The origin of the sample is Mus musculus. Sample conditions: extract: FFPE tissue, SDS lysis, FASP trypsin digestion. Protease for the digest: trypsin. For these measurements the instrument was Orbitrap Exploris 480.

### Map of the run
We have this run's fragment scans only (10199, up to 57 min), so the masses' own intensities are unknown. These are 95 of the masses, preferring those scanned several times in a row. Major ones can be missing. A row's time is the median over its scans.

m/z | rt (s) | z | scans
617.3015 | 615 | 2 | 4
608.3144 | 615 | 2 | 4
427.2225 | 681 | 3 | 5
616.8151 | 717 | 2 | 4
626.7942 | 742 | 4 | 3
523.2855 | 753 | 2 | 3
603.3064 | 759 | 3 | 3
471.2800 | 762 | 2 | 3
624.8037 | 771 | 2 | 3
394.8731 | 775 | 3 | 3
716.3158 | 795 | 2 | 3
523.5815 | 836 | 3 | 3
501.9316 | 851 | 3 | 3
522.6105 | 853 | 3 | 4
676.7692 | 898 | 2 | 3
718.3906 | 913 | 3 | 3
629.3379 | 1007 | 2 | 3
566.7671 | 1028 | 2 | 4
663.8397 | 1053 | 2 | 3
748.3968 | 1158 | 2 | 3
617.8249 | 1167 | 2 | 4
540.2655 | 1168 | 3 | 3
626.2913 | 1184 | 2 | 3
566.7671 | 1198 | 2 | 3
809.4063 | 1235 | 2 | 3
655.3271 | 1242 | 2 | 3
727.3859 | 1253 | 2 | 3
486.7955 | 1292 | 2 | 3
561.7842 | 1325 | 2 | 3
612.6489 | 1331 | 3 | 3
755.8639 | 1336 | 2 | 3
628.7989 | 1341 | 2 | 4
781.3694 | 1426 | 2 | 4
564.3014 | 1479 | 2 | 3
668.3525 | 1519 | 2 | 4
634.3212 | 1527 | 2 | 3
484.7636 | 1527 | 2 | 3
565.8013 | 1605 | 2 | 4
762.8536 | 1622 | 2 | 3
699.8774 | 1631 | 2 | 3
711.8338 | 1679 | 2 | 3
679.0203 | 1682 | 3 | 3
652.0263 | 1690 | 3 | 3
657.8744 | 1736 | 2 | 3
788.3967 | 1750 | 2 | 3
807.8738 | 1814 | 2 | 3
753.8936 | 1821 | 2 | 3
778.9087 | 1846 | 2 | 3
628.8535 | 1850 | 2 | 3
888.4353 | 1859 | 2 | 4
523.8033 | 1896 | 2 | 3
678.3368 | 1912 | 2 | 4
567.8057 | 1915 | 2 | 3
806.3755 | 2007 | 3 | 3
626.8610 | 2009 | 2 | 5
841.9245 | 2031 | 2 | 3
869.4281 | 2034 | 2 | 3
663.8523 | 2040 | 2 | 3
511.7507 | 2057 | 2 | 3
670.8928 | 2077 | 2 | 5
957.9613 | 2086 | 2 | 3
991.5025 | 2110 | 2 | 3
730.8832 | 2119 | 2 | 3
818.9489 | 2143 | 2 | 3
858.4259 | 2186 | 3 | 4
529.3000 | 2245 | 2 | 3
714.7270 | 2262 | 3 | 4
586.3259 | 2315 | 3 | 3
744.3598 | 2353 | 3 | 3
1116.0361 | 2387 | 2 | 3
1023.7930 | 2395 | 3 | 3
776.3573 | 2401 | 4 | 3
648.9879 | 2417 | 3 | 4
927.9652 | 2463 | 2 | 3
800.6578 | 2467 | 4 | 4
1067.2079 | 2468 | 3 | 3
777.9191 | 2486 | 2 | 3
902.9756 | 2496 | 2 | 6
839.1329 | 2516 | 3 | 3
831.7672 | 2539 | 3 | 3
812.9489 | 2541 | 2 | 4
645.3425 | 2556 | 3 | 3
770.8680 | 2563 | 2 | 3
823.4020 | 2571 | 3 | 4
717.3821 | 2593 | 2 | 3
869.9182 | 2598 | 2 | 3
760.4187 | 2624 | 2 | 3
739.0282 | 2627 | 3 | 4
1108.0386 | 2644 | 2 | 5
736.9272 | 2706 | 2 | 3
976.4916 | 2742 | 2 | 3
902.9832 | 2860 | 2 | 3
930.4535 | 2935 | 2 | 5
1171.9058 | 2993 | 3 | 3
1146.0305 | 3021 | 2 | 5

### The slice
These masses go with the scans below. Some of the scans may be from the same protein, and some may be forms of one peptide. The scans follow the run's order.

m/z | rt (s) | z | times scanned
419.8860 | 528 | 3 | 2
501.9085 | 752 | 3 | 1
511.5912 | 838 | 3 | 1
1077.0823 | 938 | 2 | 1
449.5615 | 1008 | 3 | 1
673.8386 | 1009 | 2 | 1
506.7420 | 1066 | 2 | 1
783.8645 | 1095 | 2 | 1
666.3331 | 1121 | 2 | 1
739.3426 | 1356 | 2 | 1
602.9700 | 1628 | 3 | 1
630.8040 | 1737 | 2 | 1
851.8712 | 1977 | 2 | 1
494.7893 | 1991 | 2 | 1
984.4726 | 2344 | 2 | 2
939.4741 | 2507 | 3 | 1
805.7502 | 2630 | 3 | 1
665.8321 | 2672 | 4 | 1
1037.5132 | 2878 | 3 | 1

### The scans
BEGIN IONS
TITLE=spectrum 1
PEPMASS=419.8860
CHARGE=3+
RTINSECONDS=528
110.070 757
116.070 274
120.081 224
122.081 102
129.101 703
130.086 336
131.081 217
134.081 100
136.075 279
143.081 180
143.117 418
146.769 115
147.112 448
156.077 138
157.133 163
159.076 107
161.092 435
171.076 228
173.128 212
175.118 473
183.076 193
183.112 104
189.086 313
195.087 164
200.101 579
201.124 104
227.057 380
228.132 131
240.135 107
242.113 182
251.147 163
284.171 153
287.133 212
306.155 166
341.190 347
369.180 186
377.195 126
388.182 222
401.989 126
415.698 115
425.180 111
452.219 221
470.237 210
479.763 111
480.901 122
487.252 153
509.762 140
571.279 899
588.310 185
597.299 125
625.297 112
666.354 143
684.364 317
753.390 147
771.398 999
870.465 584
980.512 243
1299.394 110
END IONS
Candidate sequences:
1. TSAQVSLTEGHK, probability 99%
Peak identities:
| m/z | ion |
|---|---|
| 771.398 | y7 |
| 571.279 | y5 |
| 110.070 | immonium H |
| 129.101 | y1-H2O |
| 870.465 | y8 |
| 200.101 | internal AQ |
| 147.112 | y1 |
| 161.092 | a2 |
| 341.190 | y3 |
| 130.086 | y1-NH3 |
| 684.364 | y6 |
| 189.086 | b2 |
| 980.512 | y9-H2O |
| 171.076 | b2-H2O |
| 388.182 | b4 |
| 452.219 | y4-H2O |
| 131.081 | internal SA-CO |
| 173.128 | internal SL-CO |
| 287.133 | internal SAQ |
| 470.237 | y4 |
| 242.113 | b3-H2O |
| 195.087 | internal GH |
| 284.171 | y2 |
| 487.252 | b5 |
| 753.390 | y7-H2O |
| 666.354 | y6-H2O |
| 228.132 | internal QV |
| 377.195 | y7-H2O(2+) |
| 159.076 | internal SA |
| 183.112 | internal SL-H2O |
| 201.124 | internal SL |

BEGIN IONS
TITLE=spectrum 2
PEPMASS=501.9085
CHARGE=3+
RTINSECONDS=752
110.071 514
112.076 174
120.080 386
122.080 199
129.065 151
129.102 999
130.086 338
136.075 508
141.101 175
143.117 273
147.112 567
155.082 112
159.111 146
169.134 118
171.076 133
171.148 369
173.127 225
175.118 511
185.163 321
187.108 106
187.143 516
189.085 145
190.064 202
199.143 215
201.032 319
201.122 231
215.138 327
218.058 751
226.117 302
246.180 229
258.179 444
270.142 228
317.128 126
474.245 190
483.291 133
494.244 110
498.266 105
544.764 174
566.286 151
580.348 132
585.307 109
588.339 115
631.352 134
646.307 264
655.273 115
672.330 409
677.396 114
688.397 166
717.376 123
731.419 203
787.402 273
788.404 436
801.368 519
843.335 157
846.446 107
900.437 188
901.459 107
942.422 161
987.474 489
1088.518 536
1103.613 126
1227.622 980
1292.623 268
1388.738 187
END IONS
Candidate sequences:
1. GC[+57.0215]VVTSVESSHDVK, probability 99%
Peak identities:
| m/z | ion |
|---|---|
| 129.102 | y1-H2O |
| 218.058 | b2 |
| 147.112 | y1 |
| 1088.518 | y10 |
| 801.368 | y7 |
| 110.071 | immonium H |
| 987.474 | y9 |
| 672.330 | y6 |
| 130.086 | y1-NH3 |
| 246.180 | y2 |
| 190.064 | a2 |
| 900.437 | y8 |
| 544.764 | y10(2+) |
| 317.128 | b3 |
| 494.244 | y9(2+) |
| 498.266 | y4 |

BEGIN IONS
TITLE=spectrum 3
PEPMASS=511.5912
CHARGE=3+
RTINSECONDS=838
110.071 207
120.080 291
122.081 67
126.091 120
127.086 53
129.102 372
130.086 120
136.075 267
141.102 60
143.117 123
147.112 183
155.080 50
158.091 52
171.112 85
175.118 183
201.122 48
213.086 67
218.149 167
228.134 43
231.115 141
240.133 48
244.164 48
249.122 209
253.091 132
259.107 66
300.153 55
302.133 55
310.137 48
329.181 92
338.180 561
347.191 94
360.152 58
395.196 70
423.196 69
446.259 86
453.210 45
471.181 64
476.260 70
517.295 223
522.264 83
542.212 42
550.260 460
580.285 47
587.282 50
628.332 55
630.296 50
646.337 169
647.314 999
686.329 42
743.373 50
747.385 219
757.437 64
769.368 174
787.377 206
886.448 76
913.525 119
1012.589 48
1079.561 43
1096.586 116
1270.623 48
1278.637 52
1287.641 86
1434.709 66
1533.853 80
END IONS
Candidate sequences:
1. LGEKEETVPPDYR, probability 99%
Peak identities:
| m/z | ion |
|---|---|
| 647.314 | y5 |
| 338.180 | y2 |
| 550.260 | y4 |
| 136.075 | immonium Y |
| 787.377 | b7 |
| 175.118 | y1 |
| 769.368 | b7-H2O |
| 143.117 | a2 |
| 171.112 | b2 |
| 886.448 | b8 |
| 213.086 | internal PD |
| 300.153 | b3 |
| 158.091 | y1-NH3 |
| 201.122 | internal TV |
| 310.137 | internal PPD |
| 453.210 | y3 |
| 686.329 | b6 |
Another precursor seems to contribute: DHAVVVGVYRPPPK/3 at m/z 511.96, with y1 147.112, y2 244.164, b2 253.091, b4 423.196, b5 522.264, y8 913.525, y9 1012.589, b10 1096.586

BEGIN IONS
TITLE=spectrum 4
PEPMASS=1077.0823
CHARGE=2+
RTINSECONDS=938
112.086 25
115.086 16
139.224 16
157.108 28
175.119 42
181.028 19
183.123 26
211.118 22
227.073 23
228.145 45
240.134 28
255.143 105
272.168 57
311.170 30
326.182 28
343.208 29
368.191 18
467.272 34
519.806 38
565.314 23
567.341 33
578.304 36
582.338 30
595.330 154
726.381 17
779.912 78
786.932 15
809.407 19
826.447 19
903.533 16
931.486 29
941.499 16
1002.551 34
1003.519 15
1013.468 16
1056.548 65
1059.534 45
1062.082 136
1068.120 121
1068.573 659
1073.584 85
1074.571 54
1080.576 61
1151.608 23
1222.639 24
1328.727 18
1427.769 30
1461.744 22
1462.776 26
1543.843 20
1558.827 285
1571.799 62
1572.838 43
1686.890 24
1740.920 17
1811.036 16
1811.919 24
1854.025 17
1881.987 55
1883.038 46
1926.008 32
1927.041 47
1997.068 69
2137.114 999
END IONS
Candidate sequences:
1. RAPAAQPPAAAAPSAVGSPAAAPR, probability 99%
Peak identities:
| m/z | ion |
|---|---|
| 1068.573 | parent-NH3(2+) |
| 1558.827 | y18 |
| 595.330 | b6 |
| 255.143 | y2-NH3 |
| 1073.584 | b12 |
| 779.912 | y18(2+) |
| 1997.068 | y23 |
| 1056.548 | b12-NH3 |
| 1080.576 | y12 |
| 272.168 | y2 |
| 1881.987 | b22 |
| 228.145 | b2 |
| 175.119 | y1 |
| 578.304 | b6-NH3 |
| 467.272 | b5 |
| 1002.551 | b11 |
| 1926.008 | y22 |
| 582.338 | y6 |
| 1427.769 | b16 |
| 311.170 | internal APAA |
| 343.208 | y3 |
| 157.108 | y1-H2O |
| 326.182 | y3-NH3 |
| 240.134 | internal APA |
| 112.086 | immonium R-NH3 |
| 1686.890 | y19 |
| 1222.639 | y14 |
| 1811.919 | y21-NH3 |
| 1151.608 | y13 |
| 565.314 | y6-NH3 |
| 211.118 | b2-NH3 |
| 368.191 | internal PAAQ |
| 1740.920 | y20-NH3 |
| 726.381 | y8 |
| 941.499 | b22(2+) |

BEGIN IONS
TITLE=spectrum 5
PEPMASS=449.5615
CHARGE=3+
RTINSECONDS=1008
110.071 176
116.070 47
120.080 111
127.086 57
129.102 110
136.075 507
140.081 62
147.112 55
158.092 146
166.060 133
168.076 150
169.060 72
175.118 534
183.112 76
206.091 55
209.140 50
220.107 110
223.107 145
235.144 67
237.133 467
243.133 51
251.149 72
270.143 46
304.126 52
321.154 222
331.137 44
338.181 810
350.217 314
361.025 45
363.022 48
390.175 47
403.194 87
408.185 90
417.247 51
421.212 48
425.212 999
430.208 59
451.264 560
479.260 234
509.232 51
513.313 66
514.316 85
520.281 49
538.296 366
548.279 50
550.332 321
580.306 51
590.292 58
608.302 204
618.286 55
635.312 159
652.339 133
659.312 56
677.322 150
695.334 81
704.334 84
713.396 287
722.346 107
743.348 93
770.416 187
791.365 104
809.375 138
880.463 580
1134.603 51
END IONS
Candidate sequences:
1. VHLEESNLSYR, probability 99%
Peak identities:
| m/z | ion |
|---|---|
| 425.212 | y3 |
| 338.181 | y2 |
| 175.118 | y1 |
| 136.075 | immonium Y |
| 237.133 | b2 |
| 538.296 | y4 |
| 350.217 | b3 |
| 479.260 | b4 |
| 321.154 | y2-NH3 |
| 608.302 | b5 |
| 110.071 | immonium H |
| 635.312 | y5-NH3 |
| 677.322 | b6-H2O |
| 158.092 | y1-NH3 |
| 809.375 | b7 |
| 652.339 | y5 |
| 722.346 | y6-NH3 |
| 791.365 | b7-H2O |
| 408.185 | y3-NH3 |
| 695.334 | b6 |
| 251.149 | internal HL |
| 590.292 | b5-H2O |
| 509.232 | internal HLEE |
| 580.306 | a5 |
| 243.133 | internal LE |
| 209.140 | a2 |
| 520.281 | y4-H2O |
Another precursor seems to contribute: QGYVIYR/2 at m/z 449.74, with y3 451.264, y4 550.332, y5 713.396, y6 770.416

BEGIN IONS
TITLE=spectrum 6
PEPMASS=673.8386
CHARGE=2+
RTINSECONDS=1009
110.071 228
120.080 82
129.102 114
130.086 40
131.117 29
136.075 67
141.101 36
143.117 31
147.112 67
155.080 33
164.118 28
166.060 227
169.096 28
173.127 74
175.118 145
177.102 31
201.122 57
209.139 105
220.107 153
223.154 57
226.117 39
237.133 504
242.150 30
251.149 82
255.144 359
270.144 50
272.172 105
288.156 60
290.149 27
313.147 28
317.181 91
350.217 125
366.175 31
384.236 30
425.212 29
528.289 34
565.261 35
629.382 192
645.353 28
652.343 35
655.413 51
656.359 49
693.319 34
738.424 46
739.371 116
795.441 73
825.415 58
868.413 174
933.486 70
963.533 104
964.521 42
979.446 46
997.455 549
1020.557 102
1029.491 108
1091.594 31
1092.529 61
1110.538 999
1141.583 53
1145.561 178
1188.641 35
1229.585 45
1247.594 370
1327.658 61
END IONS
Same neutral mass as scan 5, in a different charge state and at about the same time. The peaks in common include that scan's b2, b3, y1, y3 and y5.
Candidate sequences:
1. VHLEESNLSYR, probability 99%
Peak identities:
| m/z | ion |
|---|---|
| 1110.538 | y9 |
| 997.455 | y8 |
| 237.133 | b2 |
| 1247.594 | y10 |
| 110.071 | immonium H |
| 868.413 | y7 |
| 175.118 | y1 |
| 350.217 | b3 |
| 739.371 | y6 |
| 209.139 | a2 |
| 251.149 | internal HL |
| 173.127 | internal LS-CO |
| 136.075 | immonium Y |
| 1092.529 | y9-H2O |
| 223.154 | internal HL-CO |
| 201.122 | internal LS |
| 979.446 | y8-H2O |
| 1229.585 | y10-H2O |
| 652.343 | y5 |
| 425.212 | y3 |

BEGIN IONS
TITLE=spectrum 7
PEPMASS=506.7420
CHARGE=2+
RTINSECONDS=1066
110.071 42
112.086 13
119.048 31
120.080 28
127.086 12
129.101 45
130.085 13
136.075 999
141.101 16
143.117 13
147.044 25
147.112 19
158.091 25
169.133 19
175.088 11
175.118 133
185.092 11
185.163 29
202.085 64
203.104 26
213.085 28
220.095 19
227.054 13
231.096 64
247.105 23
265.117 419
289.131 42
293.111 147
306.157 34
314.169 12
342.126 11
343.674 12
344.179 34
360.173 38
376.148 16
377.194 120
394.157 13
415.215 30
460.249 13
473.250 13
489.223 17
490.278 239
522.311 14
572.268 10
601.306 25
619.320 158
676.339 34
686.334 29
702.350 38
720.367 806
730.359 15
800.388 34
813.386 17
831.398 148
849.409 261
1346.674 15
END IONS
Candidate sequences:
1. YETELAMR, probability 99%
Peak identities:
| m/z | ion |
|---|---|
| 136.075 | immonium Y |
| 720.367 | y6 |
| 265.117 | a2 |
| 849.409 | y7 |
| 490.278 | y4 |
| 619.320 | y5 |
| 831.398 | y7-H2O |
| 293.111 | b2 |
| 175.118 | y1 |
| 377.194 | y3 |
| 231.096 | internal ET |
| 289.131 | y2-NH3 |
| 702.350 | y6-H2O |
| 306.157 | y2 |
| 344.179 | internal TEL |
| 415.215 | internal TELA |
| 213.085 | internal ET-H2O |
| 601.306 | y5-H2O |
| 158.091 | y1-NH3 |
| 376.148 | b3-H2O |
| 112.086 | immonium R-NH3 |
| 473.250 | y4-NH3 |
| 394.157 | b3 |
| 314.169 | internal ELA |

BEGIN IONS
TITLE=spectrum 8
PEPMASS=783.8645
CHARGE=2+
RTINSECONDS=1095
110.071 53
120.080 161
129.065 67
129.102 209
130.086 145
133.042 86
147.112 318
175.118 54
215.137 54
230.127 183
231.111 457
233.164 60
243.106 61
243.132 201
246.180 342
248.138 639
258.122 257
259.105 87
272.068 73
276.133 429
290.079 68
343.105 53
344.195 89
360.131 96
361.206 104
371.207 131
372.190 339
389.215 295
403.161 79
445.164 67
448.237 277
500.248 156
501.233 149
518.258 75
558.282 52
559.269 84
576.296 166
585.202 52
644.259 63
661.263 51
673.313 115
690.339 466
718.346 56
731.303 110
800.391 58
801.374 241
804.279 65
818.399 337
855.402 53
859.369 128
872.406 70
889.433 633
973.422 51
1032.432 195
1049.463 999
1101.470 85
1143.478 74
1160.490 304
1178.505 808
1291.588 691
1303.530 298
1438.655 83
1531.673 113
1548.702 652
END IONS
Candidate sequences:
1. QFLEC[+57.0215]AQNQSDVK, probability 99%
Peak identities:
| m/z | ion |
|---|---|
| 1049.463 | y9 |
| 1178.505 | y10 |
| 1291.588 | y11 |
| 248.138 | a2 |
| 889.433 | y8 |
| 690.339 | y6 |
| 276.133 | b2 |
| 246.180 | y2 |
| 372.190 | b3-NH3 |
| 818.399 | y7 |
| 147.112 | y1 |
| 1160.490 | y10-H2O |
| 1303.530 | b11-H2O |
| 389.215 | b3 |
| 448.237 | y4 |
| 258.122 | b2-H2O |
| 801.374 | y7-NH3 |
| 129.102 | y1-H2O |
| 243.132 | internal LE |
| 1032.432 | y9-NH3 |
| 576.296 | y5 |
| 120.080 | immonium F |
| 500.248 | b4-H2O |
| 501.233 | b4-NH3 |
| 130.086 | y1-NH3 |
| 371.207 | b3-H2O |
| 859.369 | b7-H2O |
| 673.313 | y6-NH3 |
| 361.206 | y3 |
| 360.131 | internal C[+57.0215]AQ |
| 259.105 | b2-NH3 |
| 133.042 | immonium C(cam) |
| 1101.470 | b9-H2O |
| 559.269 | y5-NH3 |
| 1438.655 | y12 |
| 403.161 | internal LEC[+57.0215] |
| 518.258 | b4 |
| 272.068 | internal EC[+57.0215]-H2O |
| 872.406 | y8-NH3 |
| 290.079 | internal EC[+57.0215] |
| 445.164 | internal NQSD |
| 243.106 | internal QN |
| 800.391 | y7-H2O |
| 215.137 | internal LE-CO |
| 558.282 | y5-H2O |
| 973.422 | b8-H2O |
| 661.263 | b5-NH3 |

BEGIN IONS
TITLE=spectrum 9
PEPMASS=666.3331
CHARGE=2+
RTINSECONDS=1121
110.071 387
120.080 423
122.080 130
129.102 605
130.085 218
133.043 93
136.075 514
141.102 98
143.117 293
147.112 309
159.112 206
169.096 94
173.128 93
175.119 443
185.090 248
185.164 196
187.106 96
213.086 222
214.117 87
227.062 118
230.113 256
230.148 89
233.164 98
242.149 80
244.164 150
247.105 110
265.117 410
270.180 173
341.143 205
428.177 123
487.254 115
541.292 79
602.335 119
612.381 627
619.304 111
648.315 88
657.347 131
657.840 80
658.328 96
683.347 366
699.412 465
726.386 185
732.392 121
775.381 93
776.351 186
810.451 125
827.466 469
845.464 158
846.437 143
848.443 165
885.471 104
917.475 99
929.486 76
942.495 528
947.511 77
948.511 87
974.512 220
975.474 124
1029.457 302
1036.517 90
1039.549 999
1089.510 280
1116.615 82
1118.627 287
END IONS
Candidate sequences:
1. EYPDQSPVLQR, probability 99%
Peak identities:
| m/z | ion |
|---|---|
| 1039.549 | y9 |
| 612.381 | y5 |
| 942.495 | y8 |
| 136.075 | immonium Y |
| 827.466 | y7 |
| 699.412 | y6 |
| 175.119 | y1 |
| 265.117 | a2 |
| 341.143 | internal PDQ |
| 810.451 | y7-NH3 |
| 428.177 | internal PDQS |

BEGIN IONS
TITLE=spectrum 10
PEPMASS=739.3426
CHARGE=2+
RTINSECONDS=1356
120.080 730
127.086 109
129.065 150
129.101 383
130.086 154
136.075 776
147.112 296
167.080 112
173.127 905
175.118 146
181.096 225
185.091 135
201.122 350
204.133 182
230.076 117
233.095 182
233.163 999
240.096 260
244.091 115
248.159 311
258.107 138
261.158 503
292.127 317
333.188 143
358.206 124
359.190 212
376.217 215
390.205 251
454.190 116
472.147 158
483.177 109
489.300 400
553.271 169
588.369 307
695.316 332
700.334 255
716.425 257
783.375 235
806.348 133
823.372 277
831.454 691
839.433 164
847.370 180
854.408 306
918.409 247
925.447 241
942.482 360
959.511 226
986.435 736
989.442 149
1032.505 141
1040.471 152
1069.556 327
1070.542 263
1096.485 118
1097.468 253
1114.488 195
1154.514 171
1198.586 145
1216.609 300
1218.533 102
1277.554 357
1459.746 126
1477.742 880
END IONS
Candidate sequences:
1. TVYQYQC[+57.0215]TTWK, probability 99%
Peak identities:
| m/z | ion |
|---|---|
| 173.127 | a2 |
| 136.075 | immonium Y |
| 986.435 | y7 |
| 129.101 | y1-H2O |
| 1277.554 | y9 |
| 201.122 | b2 |
| 695.316 | y5 |
| 147.112 | y1 |
| 823.372 | y6 |
| 1097.468 | y8-NH3 |
| 1114.488 | y8 |
| 130.086 | y1-NH3 |
| 333.188 | y2 |
| 806.348 | y6-NH3 |
| 1096.485 | y8-H2O |
Another precursor seems to contribute: EMNDAAM[+15.9949]FYTNR/2 at m/z 739.81, with y1 175.118, y3 390.205, y4 553.271, y5 700.334, y6 847.370, y7 918.409, y8 989.442

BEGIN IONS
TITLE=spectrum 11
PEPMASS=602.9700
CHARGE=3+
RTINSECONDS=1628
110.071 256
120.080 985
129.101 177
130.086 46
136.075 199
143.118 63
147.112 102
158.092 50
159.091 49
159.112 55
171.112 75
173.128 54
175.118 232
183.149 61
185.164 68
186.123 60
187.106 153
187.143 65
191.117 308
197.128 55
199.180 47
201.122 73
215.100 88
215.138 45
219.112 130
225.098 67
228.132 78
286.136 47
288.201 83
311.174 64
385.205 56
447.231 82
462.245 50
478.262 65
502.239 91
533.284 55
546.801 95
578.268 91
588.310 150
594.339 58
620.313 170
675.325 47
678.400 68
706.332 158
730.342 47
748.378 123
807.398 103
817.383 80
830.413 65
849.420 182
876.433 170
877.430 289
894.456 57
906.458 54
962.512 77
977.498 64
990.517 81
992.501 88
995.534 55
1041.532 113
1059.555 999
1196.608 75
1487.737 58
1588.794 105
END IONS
Candidate sequences:
1. FATGFSHPLTQSAVMGR, probability 99%
Peak identities:
| m/z | ion |
|---|---|
| 1059.555 | y10 |
| 120.080 | immonium F |
| 191.117 | a2 |
| 110.071 | immonium H |
| 175.118 | y1 |
| 849.420 | y8 |
| 620.313 | y6 |
| 219.112 | b2 |
| 748.378 | y7 |
| 1041.532 | y10-H2O |
| 1588.794 | y15 |
| 962.512 | y9 |
| 1196.608 | y11 |
| 171.112 | internal AV |
| 225.098 | internal SH |
| 830.413 | y16(2+) |
| 187.143 | internal LT-CO |
| 143.118 | internal AV-CO |
| 1487.737 | y14 |
| 533.284 | y5 |
| 197.128 | internal LT-H2O |
| 158.092 | y1-NH3 |
| 462.245 | y4 |
| 215.138 | internal LT |

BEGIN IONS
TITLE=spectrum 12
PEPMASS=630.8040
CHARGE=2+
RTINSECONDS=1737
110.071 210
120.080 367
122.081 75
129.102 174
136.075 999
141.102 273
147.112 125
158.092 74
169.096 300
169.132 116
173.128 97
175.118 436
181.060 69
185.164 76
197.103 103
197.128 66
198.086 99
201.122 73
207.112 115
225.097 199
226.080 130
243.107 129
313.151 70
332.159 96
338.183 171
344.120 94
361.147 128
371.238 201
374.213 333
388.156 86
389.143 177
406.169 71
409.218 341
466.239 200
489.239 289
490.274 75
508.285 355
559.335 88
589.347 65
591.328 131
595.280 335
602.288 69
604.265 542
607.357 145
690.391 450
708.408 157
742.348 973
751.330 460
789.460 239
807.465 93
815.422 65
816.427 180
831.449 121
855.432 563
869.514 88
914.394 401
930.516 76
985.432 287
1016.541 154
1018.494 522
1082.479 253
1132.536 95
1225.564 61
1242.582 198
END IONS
Candidate sequences:
1. QNYLFEQYR, probability 99%
Peak identities:
| m/z | ion |
|---|---|
| 136.075 | immonium Y |
| 742.348 | y5 |
| 855.432 | y6 |
| 1018.494 | y7 |
| 175.118 | y1 |
| 120.080 | immonium F |
| 595.280 | y4 |
| 466.239 | y3 |
| 225.097 | b2-H2O |
| 389.143 | b3-NH3 |
| 338.183 | y2 |
| 226.080 | b2-NH3 |
| 243.107 | b2 |
| 1132.536 | y8 |
| 388.156 | b3-H2O |
| 158.092 | y1-NH3 |
| 406.169 | b3 |

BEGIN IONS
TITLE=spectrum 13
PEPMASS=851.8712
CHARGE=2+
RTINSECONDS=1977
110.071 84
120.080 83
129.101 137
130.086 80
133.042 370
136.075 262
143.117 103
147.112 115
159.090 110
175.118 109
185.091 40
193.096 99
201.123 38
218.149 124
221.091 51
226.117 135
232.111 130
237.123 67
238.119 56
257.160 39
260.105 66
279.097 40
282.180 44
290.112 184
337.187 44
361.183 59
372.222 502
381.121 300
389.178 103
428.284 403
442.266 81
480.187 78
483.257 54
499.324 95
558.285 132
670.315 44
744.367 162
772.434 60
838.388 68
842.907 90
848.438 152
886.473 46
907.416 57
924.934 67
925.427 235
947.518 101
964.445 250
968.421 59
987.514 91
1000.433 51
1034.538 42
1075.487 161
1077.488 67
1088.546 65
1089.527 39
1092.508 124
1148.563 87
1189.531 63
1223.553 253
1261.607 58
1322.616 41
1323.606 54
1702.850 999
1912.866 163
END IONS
Candidate sequences:
1. GYC[+57.0215]VMQGYWGEPQK, probability 99%
Peak identities:
| m/z | ion |
|---|---|
| 372.222 | y3 |
| 133.042 | immonium C(cam) |
| 381.121 | b3 |
| 136.075 | immonium Y |
| 1223.553 | y10 |
| 964.445 | y8 |
| 744.367 | y6 |
| 1075.487 | y9-NH3 |
| 129.101 | y1-H2O |
| 558.285 | y5 |
| 1092.508 | y9 |
| 147.112 | y1 |
| 159.090 | immonium W |
| 193.096 | a2 |
| 130.086 | y1-NH3 |
| 480.187 | b4 |
| 907.416 | y7 |
| 483.257 | y4-H2O |
| 221.091 | b2 |
| 1322.616 | y11 |
| 257.160 | y2-H2O |

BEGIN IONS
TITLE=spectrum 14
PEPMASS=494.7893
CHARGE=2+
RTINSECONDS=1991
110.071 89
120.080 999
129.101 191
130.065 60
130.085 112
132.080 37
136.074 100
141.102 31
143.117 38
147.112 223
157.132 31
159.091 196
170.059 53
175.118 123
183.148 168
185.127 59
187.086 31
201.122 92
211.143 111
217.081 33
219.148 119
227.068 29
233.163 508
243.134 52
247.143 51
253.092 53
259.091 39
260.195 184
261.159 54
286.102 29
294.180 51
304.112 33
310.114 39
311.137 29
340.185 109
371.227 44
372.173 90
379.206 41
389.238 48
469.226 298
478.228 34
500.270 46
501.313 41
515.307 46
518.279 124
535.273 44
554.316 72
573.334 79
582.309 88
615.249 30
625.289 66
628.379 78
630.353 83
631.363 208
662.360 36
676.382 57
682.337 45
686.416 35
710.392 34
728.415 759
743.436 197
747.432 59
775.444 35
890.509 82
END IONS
Candidate sequences:
1. FIPLEELK, probability 99%
Peak identities:
| m/z | ion |
|---|---|
| 120.080 | immonium F |
| 728.415 | y6 |
| 233.163 | a2 |
| 469.226 | internal PLEE |
| 147.112 | y1 |
| 631.363 | y5 |
| 129.101 | y1-H2O |
| 260.195 | y2 |
| 183.148 | internal IP-CO |
| 518.279 | y4 |
| 130.085 | y1-NH3 |
| 211.143 | internal IP |
| 340.185 | internal PLE |
| 372.173 | internal LEE |
| 582.309 | internal PLEEL |
| 261.159 | b2 |
| 243.134 | internal LE |
| 389.238 | y3 |
| 500.270 | y4-H2O |
| 371.227 | y3-H2O |
| 259.091 | internal EE |

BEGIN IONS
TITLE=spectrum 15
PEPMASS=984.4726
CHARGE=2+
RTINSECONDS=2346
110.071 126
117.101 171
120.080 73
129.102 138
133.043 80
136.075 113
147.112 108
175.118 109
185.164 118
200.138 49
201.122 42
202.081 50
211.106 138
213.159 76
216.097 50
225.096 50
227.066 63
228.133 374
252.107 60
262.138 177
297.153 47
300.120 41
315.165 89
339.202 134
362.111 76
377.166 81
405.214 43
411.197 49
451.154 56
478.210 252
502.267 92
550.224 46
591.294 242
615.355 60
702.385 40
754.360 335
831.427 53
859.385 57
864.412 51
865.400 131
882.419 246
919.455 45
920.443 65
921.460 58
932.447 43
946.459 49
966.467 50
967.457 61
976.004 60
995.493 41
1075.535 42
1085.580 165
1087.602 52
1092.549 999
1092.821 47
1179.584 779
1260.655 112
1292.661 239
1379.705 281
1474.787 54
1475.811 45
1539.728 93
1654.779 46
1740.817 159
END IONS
Candidate sequences:
1. VQSNC[+57.0215]SLSPIQYLTDDK, probability 99%
Peak identities:
| m/z | ion |
|---|---|
| 1092.549 | y9 |
| 1179.584 | y10 |
| 228.133 | b2 |
| 754.360 | y6 |
| 1379.705 | y12 |
| 478.210 | y4 |
| 882.419 | y7 |
| 591.294 | y5 |
| 1292.661 | y11 |
| 262.138 | y2 |
| 1740.817 | y15 |
| 211.106 | b2-NH3 |
| 129.102 | y1-H2O |
| 339.202 | internal PIQ |
| 865.400 | y7-NH3 |
| 136.075 | immonium Y |
| 147.112 | y1 |
| 1539.728 | y13 |
| 502.267 | internal PIQY |
| 315.165 | b3 |
| 377.166 | y3 |
| 133.043 | immonium C(cam) |
| 362.111 | internal SNC[+57.0215] |
| 864.412 | y7-H2O |
| 202.081 | internal SN |
| 216.097 | internal QS |
| 200.138 | a2 |
| 411.197 | b4-H2O |
| 297.153 | b3-H2O |
| 405.214 | internal IQY |
| 1075.535 | y9-NH3 |
| 201.122 | internal SL |
| 995.493 | y8 |

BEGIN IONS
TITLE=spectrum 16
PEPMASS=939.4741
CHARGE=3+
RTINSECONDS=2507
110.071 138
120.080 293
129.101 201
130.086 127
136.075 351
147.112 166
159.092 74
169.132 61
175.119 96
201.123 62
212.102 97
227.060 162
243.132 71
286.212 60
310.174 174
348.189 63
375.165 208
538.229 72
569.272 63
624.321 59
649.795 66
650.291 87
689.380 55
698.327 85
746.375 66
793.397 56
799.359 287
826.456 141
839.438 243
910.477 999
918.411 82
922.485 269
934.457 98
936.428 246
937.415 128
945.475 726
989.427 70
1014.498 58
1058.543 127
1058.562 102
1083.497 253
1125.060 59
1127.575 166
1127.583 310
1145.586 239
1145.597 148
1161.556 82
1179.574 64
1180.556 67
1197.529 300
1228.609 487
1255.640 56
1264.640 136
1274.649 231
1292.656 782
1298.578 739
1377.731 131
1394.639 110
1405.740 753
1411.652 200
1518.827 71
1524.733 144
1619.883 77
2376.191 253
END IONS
Candidate sequences:
1. RKPVEGYDISFLITNFHTEQMYK, probability 99%
Peak identities:
| m/z | ion |
|---|---|
| 1292.656 | b11 |
| 1405.740 | b12 |
| 1298.578 | y10 |
| 945.475 | b8 |
| 136.075 | immonium Y |
| 1127.583 | b10-H2O |
| 1197.529 | y9 |
| 120.080 | immonium F |
| 799.359 | y6 |
| 1083.497 | y8 |
| 2376.191 | b20 |
| 936.428 | y7 |
| 1274.649 | b11-H2O |
| 129.101 | y1-H2O |
| 1411.652 | y11 |
| 310.174 | y2 |
| 147.112 | y1 |
| 1145.597 | b10 |
| 1524.733 | y12 |
| 110.071 | immonium H |
| 130.086 | y1-NH3 |
| 1394.639 | y11-NH3 |
| 1058.562 | b9 |
| 650.291 | y10(2+) iso1 |
| 698.327 | y5 |
| 918.411 | y7-H2O |
| 1619.883 | b14 |
| 1518.827 | b13 |
| 649.795 | y10(2+) |
| 1179.574 | b20-H2O(2+) |
| 569.272 | y4 |
| 348.189 | internal ISF |
| 201.123 | internal IS |

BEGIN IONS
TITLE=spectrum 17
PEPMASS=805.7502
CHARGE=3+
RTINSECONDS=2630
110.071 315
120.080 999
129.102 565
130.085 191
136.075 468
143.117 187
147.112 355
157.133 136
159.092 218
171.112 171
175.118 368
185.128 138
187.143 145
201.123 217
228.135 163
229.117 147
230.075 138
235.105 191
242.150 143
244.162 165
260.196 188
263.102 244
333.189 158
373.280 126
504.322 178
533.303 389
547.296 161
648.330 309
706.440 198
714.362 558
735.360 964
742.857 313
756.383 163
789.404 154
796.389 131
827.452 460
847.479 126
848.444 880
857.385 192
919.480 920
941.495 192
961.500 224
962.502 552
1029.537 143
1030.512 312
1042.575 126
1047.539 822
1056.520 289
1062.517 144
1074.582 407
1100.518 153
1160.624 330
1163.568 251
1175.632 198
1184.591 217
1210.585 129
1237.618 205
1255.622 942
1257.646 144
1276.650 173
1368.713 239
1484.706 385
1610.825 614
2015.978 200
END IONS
Candidate sequences:
1. KVEEEVINDQALQALSDSLGTR, probability 99%
Peak identities:
| m/z | ion |
|---|---|
| 735.360 | y7 |
| 1255.622 | b11 |
| 919.480 | y9 |
| 848.444 | y8 |
| 1047.539 | y10 |
| 714.362 | b6 |
| 827.452 | b7 |
| 533.303 | y5 |
| 175.118 | y1 |
| 1160.624 | y11 |
| 1030.512 | y10-NH3 |
| 648.330 | y6 |
| 1056.520 | b9 |
| 1368.713 | b12 |
| 1184.591 | b10 |
| 201.123 | internal LS |
| 1237.618 | b11-H2O |
| 941.495 | b8 |
| 143.117 | internal LG-CO |
| 171.112 | internal LG |
| 228.135 | internal IN |
| 333.189 | y3 |
| 229.117 | internal VE |
| 242.150 | internal LQ |
| 1029.537 | y10-H2O |
| 230.075 | internal ND |
| 185.128 | internal AL |
| 157.133 | internal AL-CO |
Another precursor seems to contribute: WFLTC[+57.0215]INQPQFR/2 at m/z 805.40, with y4 547.296, y6 789.404, y8 1062.517, y9 1163.568, y10 1276.650

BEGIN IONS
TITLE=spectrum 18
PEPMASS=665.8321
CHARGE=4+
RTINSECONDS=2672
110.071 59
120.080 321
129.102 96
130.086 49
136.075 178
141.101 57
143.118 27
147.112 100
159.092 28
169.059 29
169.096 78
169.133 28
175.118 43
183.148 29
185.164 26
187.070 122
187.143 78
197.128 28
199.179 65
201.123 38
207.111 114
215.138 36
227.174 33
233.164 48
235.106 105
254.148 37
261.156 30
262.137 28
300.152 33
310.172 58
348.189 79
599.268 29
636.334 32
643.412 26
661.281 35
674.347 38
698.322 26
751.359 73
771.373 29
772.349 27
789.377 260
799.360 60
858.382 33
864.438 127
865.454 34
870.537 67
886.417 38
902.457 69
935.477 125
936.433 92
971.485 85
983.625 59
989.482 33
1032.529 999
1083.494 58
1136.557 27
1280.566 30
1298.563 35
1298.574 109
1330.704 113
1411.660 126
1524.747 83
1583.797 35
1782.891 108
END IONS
Against scan 16, the neutral mass is about 156.10 Da lighter. Shared peaks include that scan's y2, y5, y6, y7, y8, y10, y11 and y12. Shifted by that mass: that scan's b8 to 789.377 (b7 here), b9 to 902.457 (b8 here), b10 to 989.482 (b9 here), b11 to 1136.557 (b10 here).
Candidate sequences:
1. KPVEGYDISFLITNFHTEQMYK, probability 99%
Peak identities:
| m/z | ion |
|---|---|
| 120.080 | immonium F |
| 789.377 | b7 |
| 136.075 | immonium Y |
| 1411.660 | y11 |
| 1298.574 | y10 |
| 147.112 | y1 |
| 129.102 | y1-H2O |
| 936.433 | y7 |
| 971.485 | b9-H2O |
| 1524.747 | y12 |
| 348.189 | internal ISF |
| 902.457 | b8 |
| 799.360 | y6 |
| 110.071 | immonium H |
| 1083.494 | y8 |
| 310.172 | y2 |
| 130.086 | y1-NH3 |
| 674.347 | b6 |
| 661.281 | internal PVEGYD |
| 989.482 | b9 |
| 1280.566 | y10-H2O |
| 771.373 | b7-H2O |
| 599.268 | y9(2+) |
| 1136.557 | b10 |
| 772.349 | b7-NH3 |
| 698.322 | y5 |

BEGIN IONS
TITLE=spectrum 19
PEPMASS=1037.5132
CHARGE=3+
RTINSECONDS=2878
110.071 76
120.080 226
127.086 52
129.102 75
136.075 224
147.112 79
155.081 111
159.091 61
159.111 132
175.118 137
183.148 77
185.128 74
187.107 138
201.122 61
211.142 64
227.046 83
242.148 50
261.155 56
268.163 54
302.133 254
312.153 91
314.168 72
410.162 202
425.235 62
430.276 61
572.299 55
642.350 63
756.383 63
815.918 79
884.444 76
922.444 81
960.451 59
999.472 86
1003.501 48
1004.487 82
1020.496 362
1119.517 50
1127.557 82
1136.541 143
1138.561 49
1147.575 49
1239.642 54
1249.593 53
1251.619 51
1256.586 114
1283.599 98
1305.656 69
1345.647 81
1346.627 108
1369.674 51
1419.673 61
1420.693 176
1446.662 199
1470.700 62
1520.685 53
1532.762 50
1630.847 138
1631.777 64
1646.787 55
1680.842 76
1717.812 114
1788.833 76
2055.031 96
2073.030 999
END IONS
Candidate sequences:
1. SVDVTNTTFLLMAASIYFHDQNPDAALR, probability 99%
Peak identities:
| m/z | ion |
|---|---|
| 302.133 | b3 |
| 120.080 | immonium F |
| 136.075 | immonium Y |
| 1446.662 | y12 |
| 1136.541 | y10 |
| 187.107 | b2 |
| 175.118 | y1 |
| 159.111 | a2 |
| 1717.812 | y15 |
| 1283.599 | y11 |
| 999.472 | y9 |
| 1788.833 | y16 |
| 884.444 | y8 |
| 110.071 | immonium H |
| 314.168 | internal VDV |
| 756.383 | y7 |
| 642.350 | y6 |
| 430.276 | y4 |
| 960.451 | y17(2+) |
| 1646.787 | y14 |
| 1119.517 | y10-NH3 |
| 1138.561 | y20-NH3(2+) |

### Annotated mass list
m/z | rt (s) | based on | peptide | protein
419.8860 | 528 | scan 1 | TSAQVSLTEGHK | Vwa5a
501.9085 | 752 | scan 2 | GC[+57.0215]VVTSVESSHDVK | Plek
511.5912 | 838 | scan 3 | LGEKEETVPPDYR | Cast
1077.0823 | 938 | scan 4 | RAPAAQPPAAAAPSAVGSPAAAPR | Chchd2
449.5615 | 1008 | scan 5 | VHLEESNLSYR | Lsp1
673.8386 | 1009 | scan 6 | VHLEESNLSYR | Lsp1
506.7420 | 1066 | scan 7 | YETELAMR | Krt18 (or a close relative)
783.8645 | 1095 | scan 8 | QFLEC[+57.0215]AQNQSDVK | Chchd2
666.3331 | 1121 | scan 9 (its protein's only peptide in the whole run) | EYPDQSPVLQR | Ripk1 (rests on one peptide)
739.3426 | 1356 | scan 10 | TVYQYQC[+57.0215]TTWK | Ptprc
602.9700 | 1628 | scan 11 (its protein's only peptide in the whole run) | FATGFSHPLTQSAVMGR | Cybc1 (rests on one peptide)
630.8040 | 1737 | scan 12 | QNYLFEQYR | Cars1
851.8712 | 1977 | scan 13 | GYC[+57.0215]VMQGYWGEPQK | Acsf2
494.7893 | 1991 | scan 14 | FIPLEELK | Thyn1
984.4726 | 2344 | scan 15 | VQSNC[+57.0215]SLSPIQYLTDDK | Vwa5a
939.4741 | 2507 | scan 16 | RKPVEGYDISFLITNFHTEQMYK | Arpc4
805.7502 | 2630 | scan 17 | KVEEEVINDQALQALSDSLGTR | Cast
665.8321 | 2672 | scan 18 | KPVEGYDISFLITNFHTEQMYK | Arpc4
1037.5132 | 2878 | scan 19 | SVDVTNTTFLLMAASIYFHDQNPDAALR | Cope

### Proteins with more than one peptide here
- Scans 1 and 15: 2 peptides of von Willebrand factor A domain-containing protein 5A (Vwa5a, Q99KC8). These scans cover residues 195-223 of its 793 residues.
- Scans 3 and 17: 2 peptides of Calpastatin (Cast, P51125). These scans cover residues 360-381 and 548-560 of its 788 residues.
- Scans 4 and 8: 2 peptides of Coiled-coil-helix-coiled-coil-helix domain-containing protein 2 (Chchd2, Q9D1L0). These scans cover residues 28-51 and 122-134 of its 153 residues.
- Scans 16 and 18: 2 peptides of Actin-related protein 2/3 complex subunit 4 (Arpc4, P59999). These scans cover residues 106-128 of its 168 residues.